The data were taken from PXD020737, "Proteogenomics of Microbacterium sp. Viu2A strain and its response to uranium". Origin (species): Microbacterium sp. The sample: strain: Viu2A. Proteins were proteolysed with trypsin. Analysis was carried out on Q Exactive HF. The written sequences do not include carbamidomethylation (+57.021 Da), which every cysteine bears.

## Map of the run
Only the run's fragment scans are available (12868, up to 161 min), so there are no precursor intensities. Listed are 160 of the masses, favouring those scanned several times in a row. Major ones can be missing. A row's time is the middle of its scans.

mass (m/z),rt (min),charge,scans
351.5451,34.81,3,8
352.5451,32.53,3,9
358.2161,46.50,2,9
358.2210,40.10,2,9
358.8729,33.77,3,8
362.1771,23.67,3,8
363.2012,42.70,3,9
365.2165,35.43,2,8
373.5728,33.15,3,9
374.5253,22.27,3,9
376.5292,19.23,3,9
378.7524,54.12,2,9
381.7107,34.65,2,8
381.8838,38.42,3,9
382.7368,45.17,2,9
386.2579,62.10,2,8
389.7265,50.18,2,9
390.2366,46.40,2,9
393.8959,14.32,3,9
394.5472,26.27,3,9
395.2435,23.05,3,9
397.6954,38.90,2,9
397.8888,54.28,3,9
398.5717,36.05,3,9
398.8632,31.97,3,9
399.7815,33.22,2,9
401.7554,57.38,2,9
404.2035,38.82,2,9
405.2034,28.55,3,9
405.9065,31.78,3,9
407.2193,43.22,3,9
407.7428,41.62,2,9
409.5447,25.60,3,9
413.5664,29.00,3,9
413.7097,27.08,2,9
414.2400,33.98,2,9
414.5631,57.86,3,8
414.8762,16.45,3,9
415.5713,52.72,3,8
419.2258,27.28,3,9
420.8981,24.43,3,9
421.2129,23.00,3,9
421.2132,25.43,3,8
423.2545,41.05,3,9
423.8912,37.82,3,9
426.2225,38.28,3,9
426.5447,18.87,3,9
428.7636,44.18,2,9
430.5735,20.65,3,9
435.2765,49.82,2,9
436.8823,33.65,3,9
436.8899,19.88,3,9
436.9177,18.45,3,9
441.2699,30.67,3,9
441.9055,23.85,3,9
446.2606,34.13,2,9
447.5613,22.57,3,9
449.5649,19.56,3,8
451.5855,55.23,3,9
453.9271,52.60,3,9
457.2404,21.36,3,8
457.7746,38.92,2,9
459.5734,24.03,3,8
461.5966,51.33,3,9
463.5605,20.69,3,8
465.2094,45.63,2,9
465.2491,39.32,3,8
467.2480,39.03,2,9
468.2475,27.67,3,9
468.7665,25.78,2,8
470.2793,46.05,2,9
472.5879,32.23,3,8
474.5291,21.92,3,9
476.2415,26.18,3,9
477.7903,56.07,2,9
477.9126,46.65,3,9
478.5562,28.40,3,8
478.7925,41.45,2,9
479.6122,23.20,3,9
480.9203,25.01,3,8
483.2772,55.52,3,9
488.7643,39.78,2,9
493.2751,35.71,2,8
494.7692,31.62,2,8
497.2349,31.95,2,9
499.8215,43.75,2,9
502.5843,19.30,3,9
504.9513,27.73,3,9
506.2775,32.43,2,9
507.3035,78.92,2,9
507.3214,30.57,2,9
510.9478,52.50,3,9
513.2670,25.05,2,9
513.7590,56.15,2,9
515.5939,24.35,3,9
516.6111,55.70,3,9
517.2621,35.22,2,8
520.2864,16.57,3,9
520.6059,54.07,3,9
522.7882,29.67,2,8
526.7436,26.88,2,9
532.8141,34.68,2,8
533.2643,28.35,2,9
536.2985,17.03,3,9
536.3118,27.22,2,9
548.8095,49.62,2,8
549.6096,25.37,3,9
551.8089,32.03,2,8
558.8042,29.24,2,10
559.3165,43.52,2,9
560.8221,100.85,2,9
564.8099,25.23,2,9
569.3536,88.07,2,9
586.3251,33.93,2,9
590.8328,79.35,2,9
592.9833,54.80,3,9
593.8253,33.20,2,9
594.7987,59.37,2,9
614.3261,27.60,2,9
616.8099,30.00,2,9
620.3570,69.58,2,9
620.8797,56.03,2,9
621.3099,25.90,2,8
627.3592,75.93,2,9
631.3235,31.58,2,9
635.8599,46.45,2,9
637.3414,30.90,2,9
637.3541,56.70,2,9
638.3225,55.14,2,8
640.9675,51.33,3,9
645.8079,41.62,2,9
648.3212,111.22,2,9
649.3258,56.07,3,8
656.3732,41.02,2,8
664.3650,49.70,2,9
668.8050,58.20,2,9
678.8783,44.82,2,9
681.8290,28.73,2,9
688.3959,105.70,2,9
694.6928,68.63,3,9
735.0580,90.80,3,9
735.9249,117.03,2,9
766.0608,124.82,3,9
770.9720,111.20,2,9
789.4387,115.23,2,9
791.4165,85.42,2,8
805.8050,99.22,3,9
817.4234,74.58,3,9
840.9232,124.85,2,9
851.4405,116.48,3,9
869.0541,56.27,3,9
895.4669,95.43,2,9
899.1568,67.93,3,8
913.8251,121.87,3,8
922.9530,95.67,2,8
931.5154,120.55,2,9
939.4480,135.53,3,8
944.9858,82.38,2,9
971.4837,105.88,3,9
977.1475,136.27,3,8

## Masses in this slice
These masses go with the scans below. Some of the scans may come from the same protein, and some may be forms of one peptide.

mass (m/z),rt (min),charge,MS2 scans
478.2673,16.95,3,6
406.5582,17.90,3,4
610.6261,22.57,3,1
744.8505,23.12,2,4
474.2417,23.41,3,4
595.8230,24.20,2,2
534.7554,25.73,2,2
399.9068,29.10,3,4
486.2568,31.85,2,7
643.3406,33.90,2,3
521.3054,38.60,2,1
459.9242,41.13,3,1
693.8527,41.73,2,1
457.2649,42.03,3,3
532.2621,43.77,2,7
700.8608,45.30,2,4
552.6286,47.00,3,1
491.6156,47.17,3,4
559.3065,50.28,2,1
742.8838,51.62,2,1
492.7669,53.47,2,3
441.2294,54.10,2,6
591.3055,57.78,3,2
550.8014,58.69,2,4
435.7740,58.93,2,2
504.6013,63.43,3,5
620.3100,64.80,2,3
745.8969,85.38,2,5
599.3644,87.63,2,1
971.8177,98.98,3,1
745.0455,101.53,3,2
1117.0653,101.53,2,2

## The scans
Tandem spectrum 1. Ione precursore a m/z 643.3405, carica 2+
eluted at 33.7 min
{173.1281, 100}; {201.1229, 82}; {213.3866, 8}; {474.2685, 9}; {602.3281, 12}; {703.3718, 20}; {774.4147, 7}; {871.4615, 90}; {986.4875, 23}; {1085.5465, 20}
Possible identities:
1) TVVDPATGAPTTR 99%
Protein: DUF6458 domain-containing protein (F6W70_08000, A0A4Y4B5I5, Microbacterium maritypicum)
Explained peaks: 173.1281 -> a2 | 871.4615 -> y9 | 201.1229 -> b2 | 986.4875 -> y10 | 703.3718 -> y7 | 1085.5465 -> y11 | 602.3281 -> y6 | 474.2685 -> y4 | 774.4147 -> y8

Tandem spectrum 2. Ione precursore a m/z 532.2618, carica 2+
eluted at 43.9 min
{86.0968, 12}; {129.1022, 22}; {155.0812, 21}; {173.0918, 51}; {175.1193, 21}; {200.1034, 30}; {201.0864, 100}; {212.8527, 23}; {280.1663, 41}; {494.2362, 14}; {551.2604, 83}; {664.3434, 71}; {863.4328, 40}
Possible identities:
1) AEAQLGGFDR 99%
Protein: Urocanate hydratase (hutU, A0AAJ6ANV2, Microbacterium maritypicum)
Explained peaks: 201.0864 -> b2 | 551.2604 -> y5 | 664.3434 -> y6 | 173.0918 -> a2 | 863.4328 -> y8 | 200.1034 -> int. AQ | 175.1193 -> y1 | 494.2362 -> y4 | 86.0968 -> imm. L/I

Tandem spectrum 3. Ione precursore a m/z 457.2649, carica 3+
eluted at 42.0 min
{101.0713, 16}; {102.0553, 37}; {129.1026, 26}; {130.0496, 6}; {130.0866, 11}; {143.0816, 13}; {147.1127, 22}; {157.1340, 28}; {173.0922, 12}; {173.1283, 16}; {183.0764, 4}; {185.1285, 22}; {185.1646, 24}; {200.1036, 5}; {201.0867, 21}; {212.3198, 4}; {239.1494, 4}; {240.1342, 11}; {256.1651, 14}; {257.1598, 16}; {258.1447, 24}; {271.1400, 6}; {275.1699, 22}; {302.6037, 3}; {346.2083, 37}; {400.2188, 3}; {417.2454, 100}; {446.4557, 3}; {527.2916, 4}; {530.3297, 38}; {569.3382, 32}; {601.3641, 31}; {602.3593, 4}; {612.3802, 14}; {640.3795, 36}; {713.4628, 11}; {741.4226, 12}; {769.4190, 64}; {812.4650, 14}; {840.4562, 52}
Possible identities:
1) LVRAEAEAIAAQK 99%
Protein: Small ribosomal subunit protein uS5 (rpsE, A0A4Y4B1K9, Microbacterium maritypicum)
Explained peaks: 417.2454 -> y4 | 769.4190 -> b7 | 840.4562 -> b8 | 530.3297 -> y5 | 102.0553 -> imm. E | 346.2083 -> y3 | 640.3795 -> b6 | 569.3382 -> b5 | 601.3641 -> y6 | 157.1340 -> int. AI-CO | 129.1026 -> y1-H2O | 258.1447 -> y2-NH3 | 185.1646 -> a2 | 275.1699 -> y2 | 185.1285 -> int. AI | 147.1127 -> y1 | 201.0867 -> int. AE | 101.0713 -> imm. Q | 257.1598 -> y2-H2O | 612.3802 -> a6 | 812.4650 -> a8 | 256.1651 -> int. AIA | 143.0816 -> int. AA | 173.0922 -> int. AE-CO | 741.4226 -> a7 | 130.0866 -> y1-NH3 | 271.1400 -> int. AAQ | 200.1036 -> int. AQ | 183.0764 -> int. AE-H2O | 400.2188 -> y4-NH3

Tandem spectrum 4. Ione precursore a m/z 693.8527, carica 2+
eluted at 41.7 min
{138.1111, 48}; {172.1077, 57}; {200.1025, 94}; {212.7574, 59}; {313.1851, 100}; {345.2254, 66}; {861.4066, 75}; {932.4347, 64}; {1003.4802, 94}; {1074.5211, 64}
Possible identities:
1) QALAAASGADADGIR 90%
Protein: N-acetyl-gamma-glutamyl-phosphate reductase (argC, A0ACD4BA41, Microbacterium maritypicum)
Explained peaks: 313.1851 -> b3 | 200.1025 -> b2 | 1003.4802 -> y11 | 861.4066 -> y9 | 345.2254 -> y3 | 932.4347 -> y10 | 1074.5211 -> y12 | 172.1077 -> a2

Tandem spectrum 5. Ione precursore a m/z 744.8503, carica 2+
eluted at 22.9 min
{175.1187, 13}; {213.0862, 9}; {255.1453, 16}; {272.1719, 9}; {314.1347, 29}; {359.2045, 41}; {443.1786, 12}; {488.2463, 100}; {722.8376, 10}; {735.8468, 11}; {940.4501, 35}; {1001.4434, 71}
Possible identities:
1) [Acetyl]-STTEAPRTDESPR 90%
Protein: Cytochrome c oxidase subunit 1 (ctaD1, A0A4Y4B317, Microbacterium maritypicum)
Explained peaks: 488.2463 -> y4 | 1001.4434 -> b9 | 359.2045 -> y3 | 940.4501 -> y8-NH3 | 314.1347 -> b3-H2O | 255.1453 -> y2-NH3 | 175.1187 -> y1 | 443.1786 -> b4-H2O | 735.8468 -> parent-H2O++ | 213.0862 -> b2-H2O | 272.1719 -> y2

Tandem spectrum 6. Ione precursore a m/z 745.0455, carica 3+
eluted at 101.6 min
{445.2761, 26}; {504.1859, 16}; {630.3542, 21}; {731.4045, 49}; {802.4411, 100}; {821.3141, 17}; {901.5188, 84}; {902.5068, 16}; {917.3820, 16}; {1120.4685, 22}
Possible identities:
1) SGETEDTTIADLVVATNAGQIK 90%
Protein: Phosphopyruvate hydratase (eno, A0ACD4B373, Microbacterium maritypicum)
Explained peaks: 802.4411 -> y8 | 901.5188 -> y9 | 731.4045 -> y7 | 445.2761 -> y4 | 1120.4685 -> b11 | 630.3542 -> y6 | 821.3141 -> b8 | 504.1859 -> b5

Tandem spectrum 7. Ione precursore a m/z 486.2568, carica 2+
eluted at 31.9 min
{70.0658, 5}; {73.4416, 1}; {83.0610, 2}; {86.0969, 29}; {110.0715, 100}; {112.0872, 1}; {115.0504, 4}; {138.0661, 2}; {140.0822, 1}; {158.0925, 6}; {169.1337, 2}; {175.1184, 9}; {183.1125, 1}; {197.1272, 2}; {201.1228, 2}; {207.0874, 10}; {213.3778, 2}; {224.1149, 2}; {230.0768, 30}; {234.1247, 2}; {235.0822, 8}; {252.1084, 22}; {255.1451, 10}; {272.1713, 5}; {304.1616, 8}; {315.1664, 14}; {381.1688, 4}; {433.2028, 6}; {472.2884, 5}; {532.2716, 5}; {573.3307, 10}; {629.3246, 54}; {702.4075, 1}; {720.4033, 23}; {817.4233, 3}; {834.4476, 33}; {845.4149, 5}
Possible identities:
1) HNFTSIPR 99%
Protein: Cytochrome c oxidase subunit 1 (ctaD1, A0A4Y4B317, Microbacterium maritypicum)
Explained peaks: 110.0715 -> imm. H | 834.4476 -> y7 | 86.0969 -> imm. L/I | 720.4033 -> y6 | 252.1084 -> b2 | 573.3307 -> y5 | 255.1451 -> y2-NH3 | 175.1184 -> y1 | 235.0822 -> b2-NH3 | 158.0925 -> y1-NH3 | 272.1713 -> y2 | 70.0658 -> imm. P | 472.2884 -> y4 | 381.1688 -> b3-H2O | 817.4233 -> y7-NH3 | 224.1149 -> a2 | 201.1228 -> int. SI | 112.0872 -> imm. R-NH3 | 183.1125 -> int. SI-H2O
Probably co-isolated: GGDLPVEER [z=2] - 115.0504 -> b2 | 230.0768 -> b3 | 304.1616 -> y2 | 433.2028 -> y3 | 532.2716 -> y4 | 629.3246 -> y5

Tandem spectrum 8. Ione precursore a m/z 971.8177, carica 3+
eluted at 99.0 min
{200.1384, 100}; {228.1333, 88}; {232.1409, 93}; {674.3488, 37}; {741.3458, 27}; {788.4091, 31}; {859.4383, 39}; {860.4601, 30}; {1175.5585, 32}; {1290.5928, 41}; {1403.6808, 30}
Possible identities:
1) NIANQEANLIEQTALDTNTANSNAGIGR 90%
Protein: Flotillin (MLI01_29580, A0A4Y4BDU8, Microbacterium maritypicum)
Explained peaks: 200.1384 -> a2 | 232.1409 -> y2 | 228.1333 -> b2 | 1290.5928 -> y13 | 859.4383 -> y9 | 674.3488 -> y7 | 1175.5585 -> y12 | 788.4091 -> y8 | 1403.6808 -> y14 | 741.3458 -> b7

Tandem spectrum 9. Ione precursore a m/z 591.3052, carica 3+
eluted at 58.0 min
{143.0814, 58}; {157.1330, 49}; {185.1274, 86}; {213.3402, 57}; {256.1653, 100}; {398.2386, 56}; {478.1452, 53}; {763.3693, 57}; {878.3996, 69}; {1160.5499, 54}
Possible identities:
1) AAIAALTGPQDEAEKMR 90%
Protein: Aminotransferase (F6W70_03125, A0AAD3ZZ84, Microbacterium maritypicum)
Explained peaks: 256.1653 -> b3 | 185.1274 -> int. AI | 878.3996 -> y7 | 143.0814 -> b2 | 763.3693 -> y6 | 398.2386 -> b5 | 157.1330 -> int. AI-CO

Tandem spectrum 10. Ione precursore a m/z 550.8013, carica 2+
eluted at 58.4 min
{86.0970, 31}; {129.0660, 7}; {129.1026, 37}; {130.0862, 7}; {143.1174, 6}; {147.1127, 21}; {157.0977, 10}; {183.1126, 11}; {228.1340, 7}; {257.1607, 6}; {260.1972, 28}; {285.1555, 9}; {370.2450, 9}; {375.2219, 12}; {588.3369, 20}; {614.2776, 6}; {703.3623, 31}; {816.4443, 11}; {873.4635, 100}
Possible identities:
1) AGVGLDNVDIK 99%
Protein: Phosphoglycerate dehydrogenase (serA, A0ACD4B1K4, Microbacterium maritypicum)
Explained peaks: 873.4635 -> y8 | 129.1026 -> y1-H2O | 86.0970 -> imm. L/I | 703.3623 -> y6 | 260.1972 -> y2 | 147.1127 -> y1 | 588.3369 -> y5 | 375.2219 -> y3 | 816.4443 -> y7 | 157.0977 -> int. GV | 285.1555 -> b4 | 228.1340 -> b3 | 129.0660 -> b2 | 130.0862 -> y1-NH3 | 257.1607 -> a4

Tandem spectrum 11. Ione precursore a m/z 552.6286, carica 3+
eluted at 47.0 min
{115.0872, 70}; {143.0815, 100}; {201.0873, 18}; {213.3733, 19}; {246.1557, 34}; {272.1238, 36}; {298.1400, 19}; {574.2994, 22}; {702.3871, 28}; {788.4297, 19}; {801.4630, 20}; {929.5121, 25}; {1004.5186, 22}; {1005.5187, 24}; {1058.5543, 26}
Possible identities:
1) AAEAAAIEQVKQAEAR 99%
Protein: Flotillin (MLI01_29580, A0A4Y4BDU8, Microbacterium maritypicum)
Explained peaks: 143.0815 -> b2 | 115.0872 -> a2 | 272.1238 -> b3 | 246.1557 -> y2 | 702.3871 -> y6 | 1058.5543 -> y9 | 929.5121 -> y8 | 574.2994 -> y5 | 801.4630 -> y7 | 201.0873 -> int. AE

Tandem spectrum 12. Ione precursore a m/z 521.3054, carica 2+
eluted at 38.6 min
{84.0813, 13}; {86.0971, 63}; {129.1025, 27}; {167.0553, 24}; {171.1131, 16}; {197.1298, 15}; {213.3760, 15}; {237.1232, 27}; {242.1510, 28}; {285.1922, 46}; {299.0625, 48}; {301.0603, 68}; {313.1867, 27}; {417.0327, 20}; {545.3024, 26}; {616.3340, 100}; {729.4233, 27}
Possible identities:
1) LGAAIAATTPR 99%
Protein: Glucose-6-phosphate isomerase (pgi, A0A4Y4BCR0, Microbacterium maritypicum)
Explained peaks: 616.3340 -> y6 | 86.0971 -> imm. L/I | 285.1922 -> a4 | 242.1510 -> b3 | 729.4233 -> y7 | 313.1867 -> b4 | 545.3024 -> y5 | 171.1131 -> b2

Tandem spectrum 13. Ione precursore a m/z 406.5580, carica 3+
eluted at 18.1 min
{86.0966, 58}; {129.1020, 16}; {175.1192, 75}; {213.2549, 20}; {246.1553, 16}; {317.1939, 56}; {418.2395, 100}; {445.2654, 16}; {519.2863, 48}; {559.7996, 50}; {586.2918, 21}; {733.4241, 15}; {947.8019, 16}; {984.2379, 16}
Possible identities:
1) VNDRTITTAAR 99%
Protein: ABC transporter substrate-binding protein (F6W70_05415, A0AAD3ZZA7, Microbacterium maritypicum)
Explained peaks: 418.2395 -> y4 | 175.1192 -> y1 | 86.0966 -> imm. L/I | 317.1939 -> y3 | 559.7996 -> y10++ | 519.2863 -> y5 | 586.2918 -> b5 | 445.2654 -> y8++ | 246.1553 -> y2 | 733.4241 -> y7

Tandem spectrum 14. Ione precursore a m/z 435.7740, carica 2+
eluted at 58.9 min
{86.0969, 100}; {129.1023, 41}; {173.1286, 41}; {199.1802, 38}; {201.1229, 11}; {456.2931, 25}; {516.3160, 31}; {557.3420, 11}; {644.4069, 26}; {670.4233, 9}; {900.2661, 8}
Possible identities:
1) SLITPLAR 90%
Protein: 1-acyl-sn-glycerol-3-phosphate acyltransferase (NMQ05_10675, A0ACD4B290, Microbacterium maritypicum)
Explained peaks: 86.0969 -> imm. L/I | 173.1286 -> a2 | 456.2931 -> y4 | 557.3420 -> y5 | 201.1229 -> b2 | 670.4233 -> y6

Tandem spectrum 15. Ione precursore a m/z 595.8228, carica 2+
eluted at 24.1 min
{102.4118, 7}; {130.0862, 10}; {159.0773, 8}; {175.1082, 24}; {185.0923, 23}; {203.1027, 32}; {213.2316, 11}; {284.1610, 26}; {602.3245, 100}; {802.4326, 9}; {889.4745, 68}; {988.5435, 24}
Possible identities:
1) TTVSTVPTTQR 90%
Protein: biotin carboxylase (MLI01_15450, A0A4Y4B8A4, Microbacterium maritypicum)
Explained peaks: 602.3245 -> y5 | 889.4745 -> y8 | 203.1027 -> b2 | 284.1610 -> b3-H2O | 988.5435 -> y9 | 175.1082 -> a2 | 185.0923 -> b2-H2O

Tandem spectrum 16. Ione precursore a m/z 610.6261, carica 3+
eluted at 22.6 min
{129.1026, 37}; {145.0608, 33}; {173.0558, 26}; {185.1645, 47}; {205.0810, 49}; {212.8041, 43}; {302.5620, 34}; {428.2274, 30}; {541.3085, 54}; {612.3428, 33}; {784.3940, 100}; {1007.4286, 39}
Possible identities:
1) RAEALAGDKPTNAGSEGDA 90%
Protein: Protein translocase subunit SecD (secD, A0AAD4A056, Microbacterium maritypicum)
Explained peaks: 784.3940 -> b8 | 541.3085 -> b5 | 205.0810 -> y2 | 612.3428 -> b6 | 145.0608 -> int. GS | 428.2274 -> b4 | 173.0558 -> int. GD

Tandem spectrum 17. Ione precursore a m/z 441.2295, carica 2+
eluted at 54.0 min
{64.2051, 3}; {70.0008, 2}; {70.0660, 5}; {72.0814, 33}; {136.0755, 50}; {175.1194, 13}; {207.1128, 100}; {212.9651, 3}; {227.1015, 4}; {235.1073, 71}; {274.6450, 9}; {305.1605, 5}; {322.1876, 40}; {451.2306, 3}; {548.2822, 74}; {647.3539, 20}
Possible identities:
1) AYVPEFR 99%
Protein: Amidinotransferase (F6W70_01740, A0A4Y4BAQ2, Microbacterium maritypicum)
Explained peaks: 207.1128 -> a2 | 548.2822 -> y4 | 235.1073 -> b2 | 136.0755 -> imm. Y | 322.1876 -> y2 | 72.0814 -> imm. V | 647.3539 -> y5 | 175.1194 -> y1 | 274.6450 -> y4++ | 305.1605 -> y2-NH3 | 70.0660 -> imm. P | 227.1015 -> int. PE | 451.2306 -> y3

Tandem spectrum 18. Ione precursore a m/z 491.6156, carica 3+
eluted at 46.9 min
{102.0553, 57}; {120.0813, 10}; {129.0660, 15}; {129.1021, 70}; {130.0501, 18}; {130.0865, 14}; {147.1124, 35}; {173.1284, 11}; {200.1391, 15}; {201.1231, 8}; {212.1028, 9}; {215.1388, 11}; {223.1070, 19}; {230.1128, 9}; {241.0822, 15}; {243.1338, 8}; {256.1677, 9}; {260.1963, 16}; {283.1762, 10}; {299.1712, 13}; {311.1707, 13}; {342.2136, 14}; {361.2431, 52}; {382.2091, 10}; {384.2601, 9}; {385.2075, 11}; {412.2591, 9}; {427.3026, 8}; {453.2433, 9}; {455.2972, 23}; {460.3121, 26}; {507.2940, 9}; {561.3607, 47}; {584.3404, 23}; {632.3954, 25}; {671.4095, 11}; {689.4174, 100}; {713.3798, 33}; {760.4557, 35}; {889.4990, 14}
Possible identities:
1) AKAALEEAGATVTLK 99%
Protein: 50S ribosomal protein L7/L12 (rplL, A0ACD4B4M9, Microbacterium maritypicum)
Explained peaks: 689.4174 -> y7 | 129.1021 -> y1-H2O | 102.0553 -> imm. E | 361.2431 -> y3 | 561.3607 -> y5 | 760.4557 -> y8 | 147.1124 -> y1 | 713.3798 -> b7 | 460.3121 -> y4 | 632.3954 -> y6 | 455.2972 -> b5 | 584.3404 -> b6 | 260.1963 -> y2 | 200.1391 -> b2 | 129.0660 -> int. AG | 130.0865 -> y1-NH3 | 342.2136 -> b4 | 889.4990 -> y9 | 173.1284 -> int. TV-CO | 385.2075 -> int. AALE | 215.1388 -> int. TL | 671.4095 -> y7-H2O | 212.1028 -> int. GAT-H2O | 384.2601 -> int. KAAL | 230.1128 -> int. GAT | 243.1338 -> int. LE | 201.1231 -> int. TV | 427.3026 -> a5

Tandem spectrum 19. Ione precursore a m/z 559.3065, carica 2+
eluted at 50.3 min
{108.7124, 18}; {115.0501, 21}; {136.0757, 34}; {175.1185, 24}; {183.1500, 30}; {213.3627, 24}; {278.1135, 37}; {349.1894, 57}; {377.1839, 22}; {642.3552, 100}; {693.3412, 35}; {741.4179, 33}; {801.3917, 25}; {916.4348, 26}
Possible identities:
1) YGGVVPEVAAR 90%
Protein: tRNA N6-adenosine threonylcarbamoyltransferase (tsaD, A0A2T7WSB3, Microbacterium testaceum)
Explained peaks: 642.3552 -> y6 | 278.1135 -> b3 | 136.0757 -> imm. Y | 741.4179 -> y7 | 175.1185 -> y1 | 377.1839 -> b4 | 115.0501 -> int. GG

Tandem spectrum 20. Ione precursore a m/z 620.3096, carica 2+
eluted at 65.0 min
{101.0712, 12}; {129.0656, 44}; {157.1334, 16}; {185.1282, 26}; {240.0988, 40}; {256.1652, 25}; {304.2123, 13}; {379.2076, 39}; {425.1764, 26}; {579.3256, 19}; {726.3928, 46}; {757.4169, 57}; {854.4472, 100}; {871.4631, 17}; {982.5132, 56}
Possible identities:
1) EQQGAFTVGFR 99%
Protein: Cell division initiation protein (MLI01_26730, A0A4Y4B7L8, Microbacterium maritypicum)
Explained peaks: 854.4472 -> y8 | 982.5132 -> y9 | 726.3928 -> y6 | 129.0656 -> int. GA | 240.0988 -> b2-H2O | 379.2076 -> y3 | 425.1764 -> b4-H2O | 579.3256 -> y5 | 101.0712 -> imm. Q

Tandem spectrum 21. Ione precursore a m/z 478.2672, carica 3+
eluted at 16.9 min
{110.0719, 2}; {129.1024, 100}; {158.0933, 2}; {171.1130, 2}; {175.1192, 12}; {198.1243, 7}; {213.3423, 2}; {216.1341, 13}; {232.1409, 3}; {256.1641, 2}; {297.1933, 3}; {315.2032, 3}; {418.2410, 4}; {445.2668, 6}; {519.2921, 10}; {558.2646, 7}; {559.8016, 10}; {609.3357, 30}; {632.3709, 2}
Compared with scan 13, the neutral mass is about 215.13 Da heavier. The peaks in common include scan 13's y1, y4, y5, y8++ and y10++.
Possible identities:
1) SKVNDRTITTAAR 99%
Protein: ABC transporter substrate-binding protein (F6W70_05415, A0AAD3ZZA7, Microbacterium maritypicum)
Explained peaks: 609.3357 -> y11++ | 216.1341 -> b2 | 175.1192 -> y1 | 519.2921 -> y5 | 559.8016 -> y10++ | 198.1243 -> b2-H2O | 445.2668 -> y8++ | 418.2410 -> y4 | 315.2032 -> b3 | 297.1933 -> b3-H2O | 158.0933 -> y1-NH3 | 632.3709 -> y6

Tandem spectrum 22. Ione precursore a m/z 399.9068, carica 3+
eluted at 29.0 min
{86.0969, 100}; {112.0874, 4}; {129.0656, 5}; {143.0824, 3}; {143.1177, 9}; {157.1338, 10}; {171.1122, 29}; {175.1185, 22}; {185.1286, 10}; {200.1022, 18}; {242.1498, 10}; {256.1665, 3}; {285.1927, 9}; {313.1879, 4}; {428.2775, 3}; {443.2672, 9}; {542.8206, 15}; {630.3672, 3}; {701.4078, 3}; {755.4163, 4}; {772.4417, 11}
Relative to scan 12, this peptide measures about 156.10 Da heavier. The peaks in common include that scan's b2, b3 and b4. Moved by the same mass: scan 12's y5 to 701.4078 (y6 here), y6 to 772.4417 (y7 here).
Possible identities:
1) LGAAIAATTPRR 99%
Protein: Glucose-6-phosphate isomerase (pgi, A0A4Y4BCR0, Microbacterium maritypicum)
Explained peaks: 86.0969 -> imm. L/I | 171.1122 -> b2 | 175.1185 -> y1 | 200.1022 -> int. GAA | 542.8206 -> y11++ | 772.4417 -> y7 | 157.1338 -> int. AI-CO | 185.1286 -> int. AI | 242.1498 -> b3 | 285.1927 -> a4 | 443.2672 -> y8++ | 143.1177 -> a2 | 129.0656 -> int. GA | 313.1879 -> b4 | 112.0874 -> imm. R-NH3 | 755.4163 -> y7-NH3 | 428.2775 -> y3 | 630.3672 -> y5 | 143.0824 -> int. AA | 701.4078 -> y6 | 256.1665 -> int. AAI

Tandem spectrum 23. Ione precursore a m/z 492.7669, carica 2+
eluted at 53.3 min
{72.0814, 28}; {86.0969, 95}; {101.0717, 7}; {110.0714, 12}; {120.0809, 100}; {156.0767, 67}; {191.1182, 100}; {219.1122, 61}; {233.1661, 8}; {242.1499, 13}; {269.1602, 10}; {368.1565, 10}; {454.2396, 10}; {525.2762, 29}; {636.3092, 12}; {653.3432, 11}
Possible identities:
1) AFIQANALH 99%
Protein: Threonine synthase (thrC, A0A4Y4B651, Microbacterium maritypicum)
Explained peaks: 191.1182 -> a2 | 120.0809 -> imm. F | 86.0969 -> imm. L/I | 156.0767 -> y1 | 219.1122 -> b2 | 525.2762 -> y5 | 242.1499 -> int. IQ | 636.3092 -> y6-NH3 | 110.0714 -> imm. H | 454.2396 -> y4 | 269.1602 -> y2 | 101.0717 -> imm. Q

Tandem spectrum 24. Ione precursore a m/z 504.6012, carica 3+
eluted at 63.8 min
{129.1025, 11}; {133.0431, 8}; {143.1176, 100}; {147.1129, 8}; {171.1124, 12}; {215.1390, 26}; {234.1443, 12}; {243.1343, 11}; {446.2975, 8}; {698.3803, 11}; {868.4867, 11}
Possible identities:
1) AVLECAGIHDVLSK 90%
Protein: Small ribosomal subunit protein uS5 (rpsE, A0A4Y4B1K9, Microbacterium maritypicum)
Explained peaks: 143.1176 -> a2 | 215.1390 -> y4-NH3++ | 171.1124 -> b2 | 234.1443 -> y2 | 698.3803 -> y6 | 868.4867 -> y8 | 129.1025 -> y1-H2O | 243.1343 -> int. LE | 147.1129 -> y1 | 446.2975 -> y4 | 133.0431 -> imm. C(cam)

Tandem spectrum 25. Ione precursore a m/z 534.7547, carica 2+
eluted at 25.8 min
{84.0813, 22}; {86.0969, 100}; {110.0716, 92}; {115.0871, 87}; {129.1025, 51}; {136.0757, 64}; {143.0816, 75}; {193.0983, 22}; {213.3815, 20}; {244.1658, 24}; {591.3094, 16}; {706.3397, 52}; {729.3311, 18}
Possible identities:
1) AAGYDTVM[Oxidation]PK 90%
Protein: Amidinotransferase (F6W70_01740, A0A4Y4BAQ2, Microbacterium maritypicum)
Explained peaks: 115.0871 -> a2 | 143.0816 -> b2 | 136.0757 -> imm. Y | 706.3397 -> y6 | 129.1025 -> y1-H2O | 244.1658 -> y2 | 84.0813 -> imm. K-NH3 | 591.3094 -> y5

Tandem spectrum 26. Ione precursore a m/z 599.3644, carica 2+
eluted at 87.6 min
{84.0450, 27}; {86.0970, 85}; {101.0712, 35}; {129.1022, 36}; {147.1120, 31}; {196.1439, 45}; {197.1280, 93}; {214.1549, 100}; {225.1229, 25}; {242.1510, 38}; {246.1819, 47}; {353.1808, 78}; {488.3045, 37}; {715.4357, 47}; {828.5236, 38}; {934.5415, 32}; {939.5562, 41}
Possible identities:
1) QIQLNILEVK 99%
Protein: 30S ribosomal protein S3 (rpsC, A0ACD4B4N2, Microbacterium maritypicum)
Explained peaks: 214.1549 -> a2 | 86.0970 -> imm. L/I | 353.1808 -> b3-NH3 | 715.4357 -> y6 | 246.1819 -> y2 | 939.5562 -> y8-NH3 | 828.5236 -> y7 | 242.1510 -> b2 | 488.3045 -> y4 | 129.1022 -> y1-H2O | 101.0712 -> a1 | 934.5415 -> b8-H2O | 147.1120 -> y1 | 84.0450 -> imm. E-H2O | 225.1229 -> b2-NH3

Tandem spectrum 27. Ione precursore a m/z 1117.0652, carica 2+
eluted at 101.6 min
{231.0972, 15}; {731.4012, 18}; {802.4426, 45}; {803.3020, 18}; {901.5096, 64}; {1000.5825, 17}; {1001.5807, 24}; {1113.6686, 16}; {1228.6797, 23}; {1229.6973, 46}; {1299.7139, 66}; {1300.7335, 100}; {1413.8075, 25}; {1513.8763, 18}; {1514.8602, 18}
The same neutral mass as scan 6, at another charge and at about the same time. Shared peaks include scan 6's y7, y8 and y9.
Possible identities:
1) SGETEDTTIADLVVATNAGQIK 90%
Protein: Phosphopyruvate hydratase (eno, A0ACD4B373, Microbacterium maritypicum)
Explained peaks: 1299.7139 -> y13 | 901.5096 -> y9 | 802.4426 -> y8 | 1228.6797 -> y12 | 1513.8763 -> y15 | 803.3020 -> b8-H2O | 731.4012 -> y7 | 1000.5825 -> y10 | 1113.6686 -> y11 | 231.0972 -> int. ET

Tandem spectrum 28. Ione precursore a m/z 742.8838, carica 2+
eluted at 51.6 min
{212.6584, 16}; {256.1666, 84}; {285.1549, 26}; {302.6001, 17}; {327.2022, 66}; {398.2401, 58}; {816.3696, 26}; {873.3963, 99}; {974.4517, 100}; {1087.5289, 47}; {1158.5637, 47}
Possible identities:
1) AAIAALTGPQDEAEK 90%
Protein: Aminotransferase (F6W70_03125, A0AAD3ZZ84, Microbacterium maritypicum)
Explained peaks: 974.4517 -> y9 | 873.3963 -> y8 | 256.1666 -> b3 | 327.2022 -> b4 | 398.2401 -> b5 | 1158.5637 -> y11 | 1087.5289 -> y10 | 816.3696 -> y7

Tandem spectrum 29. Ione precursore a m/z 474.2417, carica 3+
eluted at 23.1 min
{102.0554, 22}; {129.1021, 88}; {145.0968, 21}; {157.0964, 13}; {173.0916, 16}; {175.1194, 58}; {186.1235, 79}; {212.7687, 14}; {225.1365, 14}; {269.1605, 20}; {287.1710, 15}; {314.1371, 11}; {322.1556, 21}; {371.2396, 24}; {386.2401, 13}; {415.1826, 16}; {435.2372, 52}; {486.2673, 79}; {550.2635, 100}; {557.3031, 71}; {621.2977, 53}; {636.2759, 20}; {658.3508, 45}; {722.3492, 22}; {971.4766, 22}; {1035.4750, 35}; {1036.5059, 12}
Possible identities:
1) VGKTPSETADLM[Oxidation]R 99%
Protein: Succinate--CoA ligase [ADP-forming] subunit alpha (sucD, A0AAJ5VD31, Microbacterium maritypicum)
Explained peaks: 550.2635 -> y4 | 129.1021 -> a2 | 186.1235 -> int. GK | 486.2673 -> y4-CH4SO | 557.3031 -> y5-CH4SO | 175.1194 -> y1 | 621.2977 -> y5 | 435.2372 -> y3 | 658.3508 -> y6-CH4SO | 1035.4750 -> y9 | 371.2396 -> y3-CH4SO | 722.3492 -> y6 | 102.0554 -> imm. E | 971.4766 -> y9-CH4SO | 145.0968 -> int. TA-CO | 322.1556 -> y2 | 269.1605 -> int. GKT-H2O | 173.0916 -> int. TA | 415.1826 -> int. TPSE | 287.1710 -> int. GKT | 157.0964 -> b2 | 386.2401 -> b4

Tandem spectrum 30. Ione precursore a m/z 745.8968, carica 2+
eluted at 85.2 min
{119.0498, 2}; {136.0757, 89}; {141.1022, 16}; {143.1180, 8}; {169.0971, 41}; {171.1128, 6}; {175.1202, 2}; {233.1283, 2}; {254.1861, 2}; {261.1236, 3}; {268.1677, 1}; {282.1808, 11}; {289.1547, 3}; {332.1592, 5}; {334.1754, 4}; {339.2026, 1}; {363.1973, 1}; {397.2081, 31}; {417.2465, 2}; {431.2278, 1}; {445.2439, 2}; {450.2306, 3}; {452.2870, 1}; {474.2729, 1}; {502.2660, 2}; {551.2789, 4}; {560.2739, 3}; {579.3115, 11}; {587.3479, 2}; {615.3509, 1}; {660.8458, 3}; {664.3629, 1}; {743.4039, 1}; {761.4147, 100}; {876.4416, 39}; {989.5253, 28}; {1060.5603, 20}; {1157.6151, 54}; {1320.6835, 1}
Possible identities:
1) GLYPAIDPLTSTSR 99%
Protein: F0F1 ATP synthase subunit beta (atpD, A0ACD4B2A3, Microbacterium maritypicum)
Explained peaks: 761.4147 -> y7 | 136.0757 -> imm. Y | 1157.6151 -> y11 | 169.0971 -> int. PA | 876.4416 -> y8 | 397.2081 -> int. PAID | 989.5253 -> y9 | 1060.5603 -> y10 | 141.1022 -> int. PA-CO | 282.1808 -> int. PAI | 579.3115 -> y11++ | 143.1180 -> a2 | 171.1128 -> b2 | 332.1592 -> int. YPA | 334.1754 -> b3 | 551.2789 -> y5 | 261.1236 -> int. YP | 450.2306 -> y4 | 660.8458 -> y12++ | 233.1283 -> int. YP-CO | 502.2660 -> b5 | 445.2439 -> int. LYPA | 175.1202 -> y1 | 1320.6835 -> y12 | 474.2729 -> a5 | 431.2278 -> b4 | 743.4039 -> y7-H2O | 615.3509 -> b6 | 664.3629 -> y6 | 363.1973 -> y3

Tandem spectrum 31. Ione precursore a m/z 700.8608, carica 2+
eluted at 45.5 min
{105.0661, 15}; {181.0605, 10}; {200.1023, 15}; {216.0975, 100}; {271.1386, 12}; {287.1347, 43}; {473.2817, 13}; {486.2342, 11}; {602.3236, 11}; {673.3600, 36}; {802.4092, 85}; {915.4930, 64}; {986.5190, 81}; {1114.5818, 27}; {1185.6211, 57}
Possible identities:
1) SQAQAIEAEAQVR 99%
Protein: Cell division initiation protein (MLI01_26730, A0A4Y4B7L8, Microbacterium maritypicum)
Explained peaks: 216.0975 -> b2 | 802.4092 -> y7 | 986.5190 -> y9 | 915.4930 -> y8 | 1185.6211 -> y11 | 287.1347 -> b3 | 673.3600 -> y6 | 1114.5818 -> y10 | 200.1023 -> int. QA | 473.2817 -> y4 | 271.1386 -> int. AQA | 602.3236 -> y5 | 486.2342 -> b5

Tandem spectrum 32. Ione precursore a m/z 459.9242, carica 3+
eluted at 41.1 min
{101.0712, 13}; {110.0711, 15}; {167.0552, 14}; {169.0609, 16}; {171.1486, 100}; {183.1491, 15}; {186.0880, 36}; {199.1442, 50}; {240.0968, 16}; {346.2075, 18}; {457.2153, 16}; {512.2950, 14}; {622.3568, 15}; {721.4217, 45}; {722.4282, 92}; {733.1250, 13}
Possible identities:
1) GQQVGSVPIHSLR 90%
Protein: 4-hydroxy-tetrahydrodipicolinate reductase (dapB, A0A4Y4BDY4, Microbacterium maritypicum)
Explained peaks: 722.4282 -> y6 | 186.0880 -> b2 | 169.0609 -> b2-NH3 | 110.0711 -> imm. H | 512.2950 -> y4 | 101.0712 -> imm. Q

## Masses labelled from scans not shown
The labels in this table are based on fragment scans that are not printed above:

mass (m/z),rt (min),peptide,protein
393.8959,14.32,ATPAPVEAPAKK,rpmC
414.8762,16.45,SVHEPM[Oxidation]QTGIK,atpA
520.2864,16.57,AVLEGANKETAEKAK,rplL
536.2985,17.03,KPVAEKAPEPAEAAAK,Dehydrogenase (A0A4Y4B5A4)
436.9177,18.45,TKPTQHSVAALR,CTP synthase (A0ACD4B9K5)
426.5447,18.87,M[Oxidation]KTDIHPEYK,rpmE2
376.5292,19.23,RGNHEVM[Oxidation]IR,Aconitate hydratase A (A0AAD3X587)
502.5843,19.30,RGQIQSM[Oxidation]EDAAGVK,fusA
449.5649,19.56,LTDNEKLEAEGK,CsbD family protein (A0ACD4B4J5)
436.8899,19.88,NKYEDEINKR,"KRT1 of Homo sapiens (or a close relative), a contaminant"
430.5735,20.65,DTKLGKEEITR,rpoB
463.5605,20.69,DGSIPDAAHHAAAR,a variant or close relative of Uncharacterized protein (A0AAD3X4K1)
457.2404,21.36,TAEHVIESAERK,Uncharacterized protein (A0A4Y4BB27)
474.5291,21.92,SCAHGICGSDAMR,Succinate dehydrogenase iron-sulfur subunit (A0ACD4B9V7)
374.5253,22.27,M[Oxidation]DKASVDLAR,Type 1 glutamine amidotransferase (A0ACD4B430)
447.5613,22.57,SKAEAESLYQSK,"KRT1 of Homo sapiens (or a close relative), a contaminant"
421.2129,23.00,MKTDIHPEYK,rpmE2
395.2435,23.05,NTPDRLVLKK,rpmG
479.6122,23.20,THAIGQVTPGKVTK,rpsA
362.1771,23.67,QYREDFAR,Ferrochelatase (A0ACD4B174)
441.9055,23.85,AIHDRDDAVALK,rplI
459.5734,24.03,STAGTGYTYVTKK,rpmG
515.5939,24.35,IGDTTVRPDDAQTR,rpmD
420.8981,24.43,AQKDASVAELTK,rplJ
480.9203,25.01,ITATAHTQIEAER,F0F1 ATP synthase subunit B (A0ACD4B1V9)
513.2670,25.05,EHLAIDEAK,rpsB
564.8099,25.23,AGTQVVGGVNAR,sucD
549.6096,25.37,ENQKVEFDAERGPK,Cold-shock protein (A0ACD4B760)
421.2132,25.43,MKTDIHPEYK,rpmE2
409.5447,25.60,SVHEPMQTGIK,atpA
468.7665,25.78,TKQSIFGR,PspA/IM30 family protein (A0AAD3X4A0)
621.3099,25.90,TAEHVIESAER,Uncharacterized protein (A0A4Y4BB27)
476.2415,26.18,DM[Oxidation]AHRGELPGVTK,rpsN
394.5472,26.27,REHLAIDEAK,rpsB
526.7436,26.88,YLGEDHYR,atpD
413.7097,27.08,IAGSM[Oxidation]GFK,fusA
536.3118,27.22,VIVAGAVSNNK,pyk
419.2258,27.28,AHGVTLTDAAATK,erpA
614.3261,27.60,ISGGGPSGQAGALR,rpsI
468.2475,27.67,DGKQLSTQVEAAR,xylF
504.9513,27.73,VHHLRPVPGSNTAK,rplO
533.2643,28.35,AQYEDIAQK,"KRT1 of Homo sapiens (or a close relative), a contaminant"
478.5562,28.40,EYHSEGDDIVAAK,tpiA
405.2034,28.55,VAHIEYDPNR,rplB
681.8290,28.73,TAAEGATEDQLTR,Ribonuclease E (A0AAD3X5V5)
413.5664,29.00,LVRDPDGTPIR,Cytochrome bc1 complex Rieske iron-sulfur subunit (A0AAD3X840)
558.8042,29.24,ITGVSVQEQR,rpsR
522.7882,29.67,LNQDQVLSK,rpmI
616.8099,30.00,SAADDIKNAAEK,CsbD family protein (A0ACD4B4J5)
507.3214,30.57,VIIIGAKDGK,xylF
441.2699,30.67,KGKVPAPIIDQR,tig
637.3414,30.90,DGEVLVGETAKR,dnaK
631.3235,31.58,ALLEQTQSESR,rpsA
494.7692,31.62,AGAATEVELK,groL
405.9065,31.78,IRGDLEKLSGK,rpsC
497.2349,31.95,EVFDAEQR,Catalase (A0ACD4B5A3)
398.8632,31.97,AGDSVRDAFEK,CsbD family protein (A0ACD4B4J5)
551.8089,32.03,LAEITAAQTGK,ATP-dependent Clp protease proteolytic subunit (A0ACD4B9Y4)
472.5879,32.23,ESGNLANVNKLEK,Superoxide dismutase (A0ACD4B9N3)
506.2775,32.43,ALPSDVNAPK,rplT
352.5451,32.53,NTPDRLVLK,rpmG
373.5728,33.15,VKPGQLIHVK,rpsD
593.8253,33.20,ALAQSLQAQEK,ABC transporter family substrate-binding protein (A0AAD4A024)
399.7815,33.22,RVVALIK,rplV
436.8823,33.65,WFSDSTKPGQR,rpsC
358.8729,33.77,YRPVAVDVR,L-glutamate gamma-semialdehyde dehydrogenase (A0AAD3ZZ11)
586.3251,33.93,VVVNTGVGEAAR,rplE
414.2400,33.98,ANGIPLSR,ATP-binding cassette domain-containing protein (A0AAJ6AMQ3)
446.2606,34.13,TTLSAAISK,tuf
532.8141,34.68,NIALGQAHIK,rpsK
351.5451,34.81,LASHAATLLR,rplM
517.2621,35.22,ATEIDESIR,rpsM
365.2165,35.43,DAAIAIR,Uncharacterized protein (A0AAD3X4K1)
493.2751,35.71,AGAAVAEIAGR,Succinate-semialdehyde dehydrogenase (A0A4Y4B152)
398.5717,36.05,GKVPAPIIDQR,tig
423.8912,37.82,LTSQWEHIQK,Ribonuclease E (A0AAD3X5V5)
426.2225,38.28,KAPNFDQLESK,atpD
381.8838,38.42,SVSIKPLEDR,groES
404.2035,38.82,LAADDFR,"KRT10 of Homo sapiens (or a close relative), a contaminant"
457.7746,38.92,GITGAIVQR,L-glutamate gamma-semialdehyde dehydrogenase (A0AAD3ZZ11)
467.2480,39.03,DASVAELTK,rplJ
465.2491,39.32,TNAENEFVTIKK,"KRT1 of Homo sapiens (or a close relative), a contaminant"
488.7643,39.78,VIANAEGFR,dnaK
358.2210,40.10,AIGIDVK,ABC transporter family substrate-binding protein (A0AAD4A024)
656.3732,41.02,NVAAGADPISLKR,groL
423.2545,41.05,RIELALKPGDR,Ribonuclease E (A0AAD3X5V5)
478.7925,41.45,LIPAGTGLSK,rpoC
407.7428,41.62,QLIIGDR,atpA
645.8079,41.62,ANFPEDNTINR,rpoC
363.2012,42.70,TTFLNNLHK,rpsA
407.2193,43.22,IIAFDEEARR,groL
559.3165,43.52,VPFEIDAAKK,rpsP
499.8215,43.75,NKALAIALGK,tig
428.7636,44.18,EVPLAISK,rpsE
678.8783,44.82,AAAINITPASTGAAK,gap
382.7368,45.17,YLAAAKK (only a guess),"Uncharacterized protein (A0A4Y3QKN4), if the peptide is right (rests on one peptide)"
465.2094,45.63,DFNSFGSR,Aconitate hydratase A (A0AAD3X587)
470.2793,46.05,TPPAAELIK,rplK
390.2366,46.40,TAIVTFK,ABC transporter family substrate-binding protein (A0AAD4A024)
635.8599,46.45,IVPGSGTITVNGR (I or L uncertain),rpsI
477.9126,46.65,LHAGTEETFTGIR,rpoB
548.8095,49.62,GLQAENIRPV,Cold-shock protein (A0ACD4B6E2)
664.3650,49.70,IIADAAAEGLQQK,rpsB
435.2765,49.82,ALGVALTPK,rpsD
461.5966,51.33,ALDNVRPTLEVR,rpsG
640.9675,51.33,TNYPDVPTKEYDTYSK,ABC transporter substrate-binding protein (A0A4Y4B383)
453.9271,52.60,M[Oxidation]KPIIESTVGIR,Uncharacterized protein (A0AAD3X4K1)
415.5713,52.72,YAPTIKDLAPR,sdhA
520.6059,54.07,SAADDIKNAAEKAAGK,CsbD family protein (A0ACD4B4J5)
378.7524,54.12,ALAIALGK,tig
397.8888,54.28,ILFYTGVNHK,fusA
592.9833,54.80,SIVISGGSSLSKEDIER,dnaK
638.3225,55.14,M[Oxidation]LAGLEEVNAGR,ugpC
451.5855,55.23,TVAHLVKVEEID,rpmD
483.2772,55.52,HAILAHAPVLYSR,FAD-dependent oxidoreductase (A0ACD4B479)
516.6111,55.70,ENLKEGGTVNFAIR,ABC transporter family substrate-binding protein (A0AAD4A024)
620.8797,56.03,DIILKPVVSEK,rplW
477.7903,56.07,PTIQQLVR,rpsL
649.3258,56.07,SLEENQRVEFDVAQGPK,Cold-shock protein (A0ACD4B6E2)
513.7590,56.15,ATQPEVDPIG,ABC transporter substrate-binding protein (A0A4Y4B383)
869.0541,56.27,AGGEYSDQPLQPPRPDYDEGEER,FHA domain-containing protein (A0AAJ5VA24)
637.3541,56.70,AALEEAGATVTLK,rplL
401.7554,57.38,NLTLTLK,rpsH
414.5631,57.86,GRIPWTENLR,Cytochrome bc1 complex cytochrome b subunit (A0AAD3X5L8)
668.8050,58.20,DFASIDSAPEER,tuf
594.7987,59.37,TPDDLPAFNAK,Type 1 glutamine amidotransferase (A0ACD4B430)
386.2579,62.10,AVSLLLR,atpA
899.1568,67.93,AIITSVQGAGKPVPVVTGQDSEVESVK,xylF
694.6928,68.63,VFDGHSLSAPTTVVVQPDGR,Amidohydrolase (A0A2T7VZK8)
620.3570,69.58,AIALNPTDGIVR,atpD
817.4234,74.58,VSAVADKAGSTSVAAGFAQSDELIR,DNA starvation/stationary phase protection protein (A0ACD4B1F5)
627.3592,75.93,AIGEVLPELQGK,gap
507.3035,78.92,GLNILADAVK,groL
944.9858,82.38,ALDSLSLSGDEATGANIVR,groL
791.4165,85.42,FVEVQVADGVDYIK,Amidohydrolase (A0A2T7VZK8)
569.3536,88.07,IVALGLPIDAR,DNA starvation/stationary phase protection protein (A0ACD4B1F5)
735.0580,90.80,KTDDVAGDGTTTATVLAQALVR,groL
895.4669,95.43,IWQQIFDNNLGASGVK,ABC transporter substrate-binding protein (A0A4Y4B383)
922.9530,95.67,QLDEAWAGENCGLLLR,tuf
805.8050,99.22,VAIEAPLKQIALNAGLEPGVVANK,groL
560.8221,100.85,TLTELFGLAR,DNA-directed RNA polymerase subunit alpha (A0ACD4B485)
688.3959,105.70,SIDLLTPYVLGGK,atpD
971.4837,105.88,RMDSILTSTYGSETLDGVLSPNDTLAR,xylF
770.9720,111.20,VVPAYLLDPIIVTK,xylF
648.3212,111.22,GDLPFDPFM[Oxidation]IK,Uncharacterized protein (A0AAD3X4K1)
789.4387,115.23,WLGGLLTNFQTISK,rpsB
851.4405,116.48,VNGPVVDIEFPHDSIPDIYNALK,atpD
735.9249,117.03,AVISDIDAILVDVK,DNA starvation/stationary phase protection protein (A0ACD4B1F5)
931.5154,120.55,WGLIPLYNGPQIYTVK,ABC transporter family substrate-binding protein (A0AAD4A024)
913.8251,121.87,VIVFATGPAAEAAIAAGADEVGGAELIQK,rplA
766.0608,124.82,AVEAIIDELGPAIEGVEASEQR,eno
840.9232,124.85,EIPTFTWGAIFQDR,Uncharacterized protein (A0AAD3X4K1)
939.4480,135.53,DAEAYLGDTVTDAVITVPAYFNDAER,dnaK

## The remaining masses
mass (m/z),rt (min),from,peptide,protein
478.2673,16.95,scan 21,SKVNDRTITTAAR,ABC transporter substrate-binding protein (A0AAD3ZZA7)
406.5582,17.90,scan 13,VNDRTITTAAR,ABC transporter substrate-binding protein (A0AAD3ZZA7)
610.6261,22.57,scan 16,RAEALAGDKPTNAGSEGDA,secD
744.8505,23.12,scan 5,[Acetyl]-STTEAPRTDESPR,ctaD1
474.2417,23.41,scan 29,VGKTPSETADLM[Oxidation]R,sucD
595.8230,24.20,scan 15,TTVSTVPTTQR,biotin carboxylase (A0A4Y4B8A4)
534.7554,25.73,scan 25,AAGYDTVM[Oxidation]PK,Amidinotransferase (A0A4Y4BAQ2)
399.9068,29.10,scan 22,LGAAIAATTPRR,pgi
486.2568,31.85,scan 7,HNFTSIPR,ctaD1
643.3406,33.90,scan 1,TVVDPATGAPTTR,DUF6458 domain-containing protein (A0A4Y4B5I5)
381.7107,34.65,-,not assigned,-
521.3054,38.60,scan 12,LGAAIAATTPR,pgi
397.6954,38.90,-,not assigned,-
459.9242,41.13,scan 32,GQQVGSVPIHSLR,dapB
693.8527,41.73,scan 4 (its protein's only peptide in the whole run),QALAAASGADADGIR,argC (rests on one peptide)
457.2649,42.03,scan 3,LVRAEAEAIAAQK,rpsE
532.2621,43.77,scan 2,AEAQLGGFDR,hutU
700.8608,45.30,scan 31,SQAQAIEAEAQVR,Cell division initiation protein (A0A4Y4B7L8)
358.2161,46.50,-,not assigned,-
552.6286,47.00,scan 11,AAEAAAIEQVKQAEAR,Flotillin (A0A4Y4BDU8)
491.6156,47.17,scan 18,AKAALEEAGATVTLK,rplL
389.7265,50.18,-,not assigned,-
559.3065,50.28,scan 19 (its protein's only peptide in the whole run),YGGVVPEVAAR,tsaD (rests on one peptide)
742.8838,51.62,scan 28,AAIAALTGPQDEAEK,Aminotransferase (A0AAD3ZZ84)
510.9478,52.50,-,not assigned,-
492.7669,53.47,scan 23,AFIQANALH,thrC
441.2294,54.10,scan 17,AYVPEFR,Amidinotransferase (A0A4Y4BAQ2)
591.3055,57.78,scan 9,AAIAALTGPQDEAEKMR,Aminotransferase (A0AAD3ZZ84)
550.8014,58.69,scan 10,AGVGLDNVDIK,serA
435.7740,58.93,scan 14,SLITPLAR,1-acyl-sn-glycerol-3-phosphate acyltransferase (A0ACD4B290)
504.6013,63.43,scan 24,AVLECAGIHDVLSK,rpsE
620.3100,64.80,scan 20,EQQGAFTVGFR,Cell division initiation protein (A0A4Y4B7L8)
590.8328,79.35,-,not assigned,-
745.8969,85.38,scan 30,GLYPAIDPLTSTSR,atpD
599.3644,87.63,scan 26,QIQLNILEVK,rpsC
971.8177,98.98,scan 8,NIANQEANLIEQTALDTNTANSNAGIGR,Flotillin (A0A4Y4BDU8)
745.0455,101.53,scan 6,SGETEDTTIADLVVATNAGQIK,eno
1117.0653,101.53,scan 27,SGETEDTTIADLVVATNAGQIK,eno
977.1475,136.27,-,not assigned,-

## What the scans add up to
- Scans 3 and 24: 2 peptides of Small ribosomal subunit protein uS5 (rpsE, A0A4Y4B1K9, Microbacterium maritypicum). These scans cover residues 162-175 and 218-230 of its 233 residues.
- Scans 5 and 7: 2 peptides of Cytochrome c oxidase subunit 1 (ctaD1, A0A4Y4B317, Microbacterium maritypicum). These scans cover residues 2-14 and 541-548 of its 577 residues.
- Scans 8 and 11: 2 peptides of Flotillin (MLI01_29580, A0A4Y4BDU8, Microbacterium maritypicum). These scans cover residues 240-267 and 328-343 of its 534 residues.
- Scans 9 and 28: 2 peptides of Aminotransferase (F6W70_03125, A0AAD3ZZ84, Microbacterium maritypicum). These scans cover residues 282-298 of its 399 residues.
- Scans 12 and 22: 2 peptides of Glucose-6-phosphate isomerase (pgi, A0A4Y4BCR0, Microbacterium maritypicum). These scans cover residues 239-250 of its 535 residues.
- Scans 13 and 21: 2 peptides of ABC transporter substrate-binding protein (F6W70_05415, A0AAD3ZZA7, Microbacterium maritypicum). These scans cover residues 434-446 of its 550 residues.
- Scans 17 and 25: 2 peptides of Amidinotransferase (F6W70_01740, A0A4Y4BAQ2, Microbacterium maritypicum). These scans cover residues 94-100 and 117-126 of its 292 residues.
- Scans 20 and 31: 2 peptides of Cell division initiation protein (MLI01_26730, A0A4Y4B7L8, Microbacterium maritypicum). These scans cover residues 45-55 and 341-353 of its 479 residues.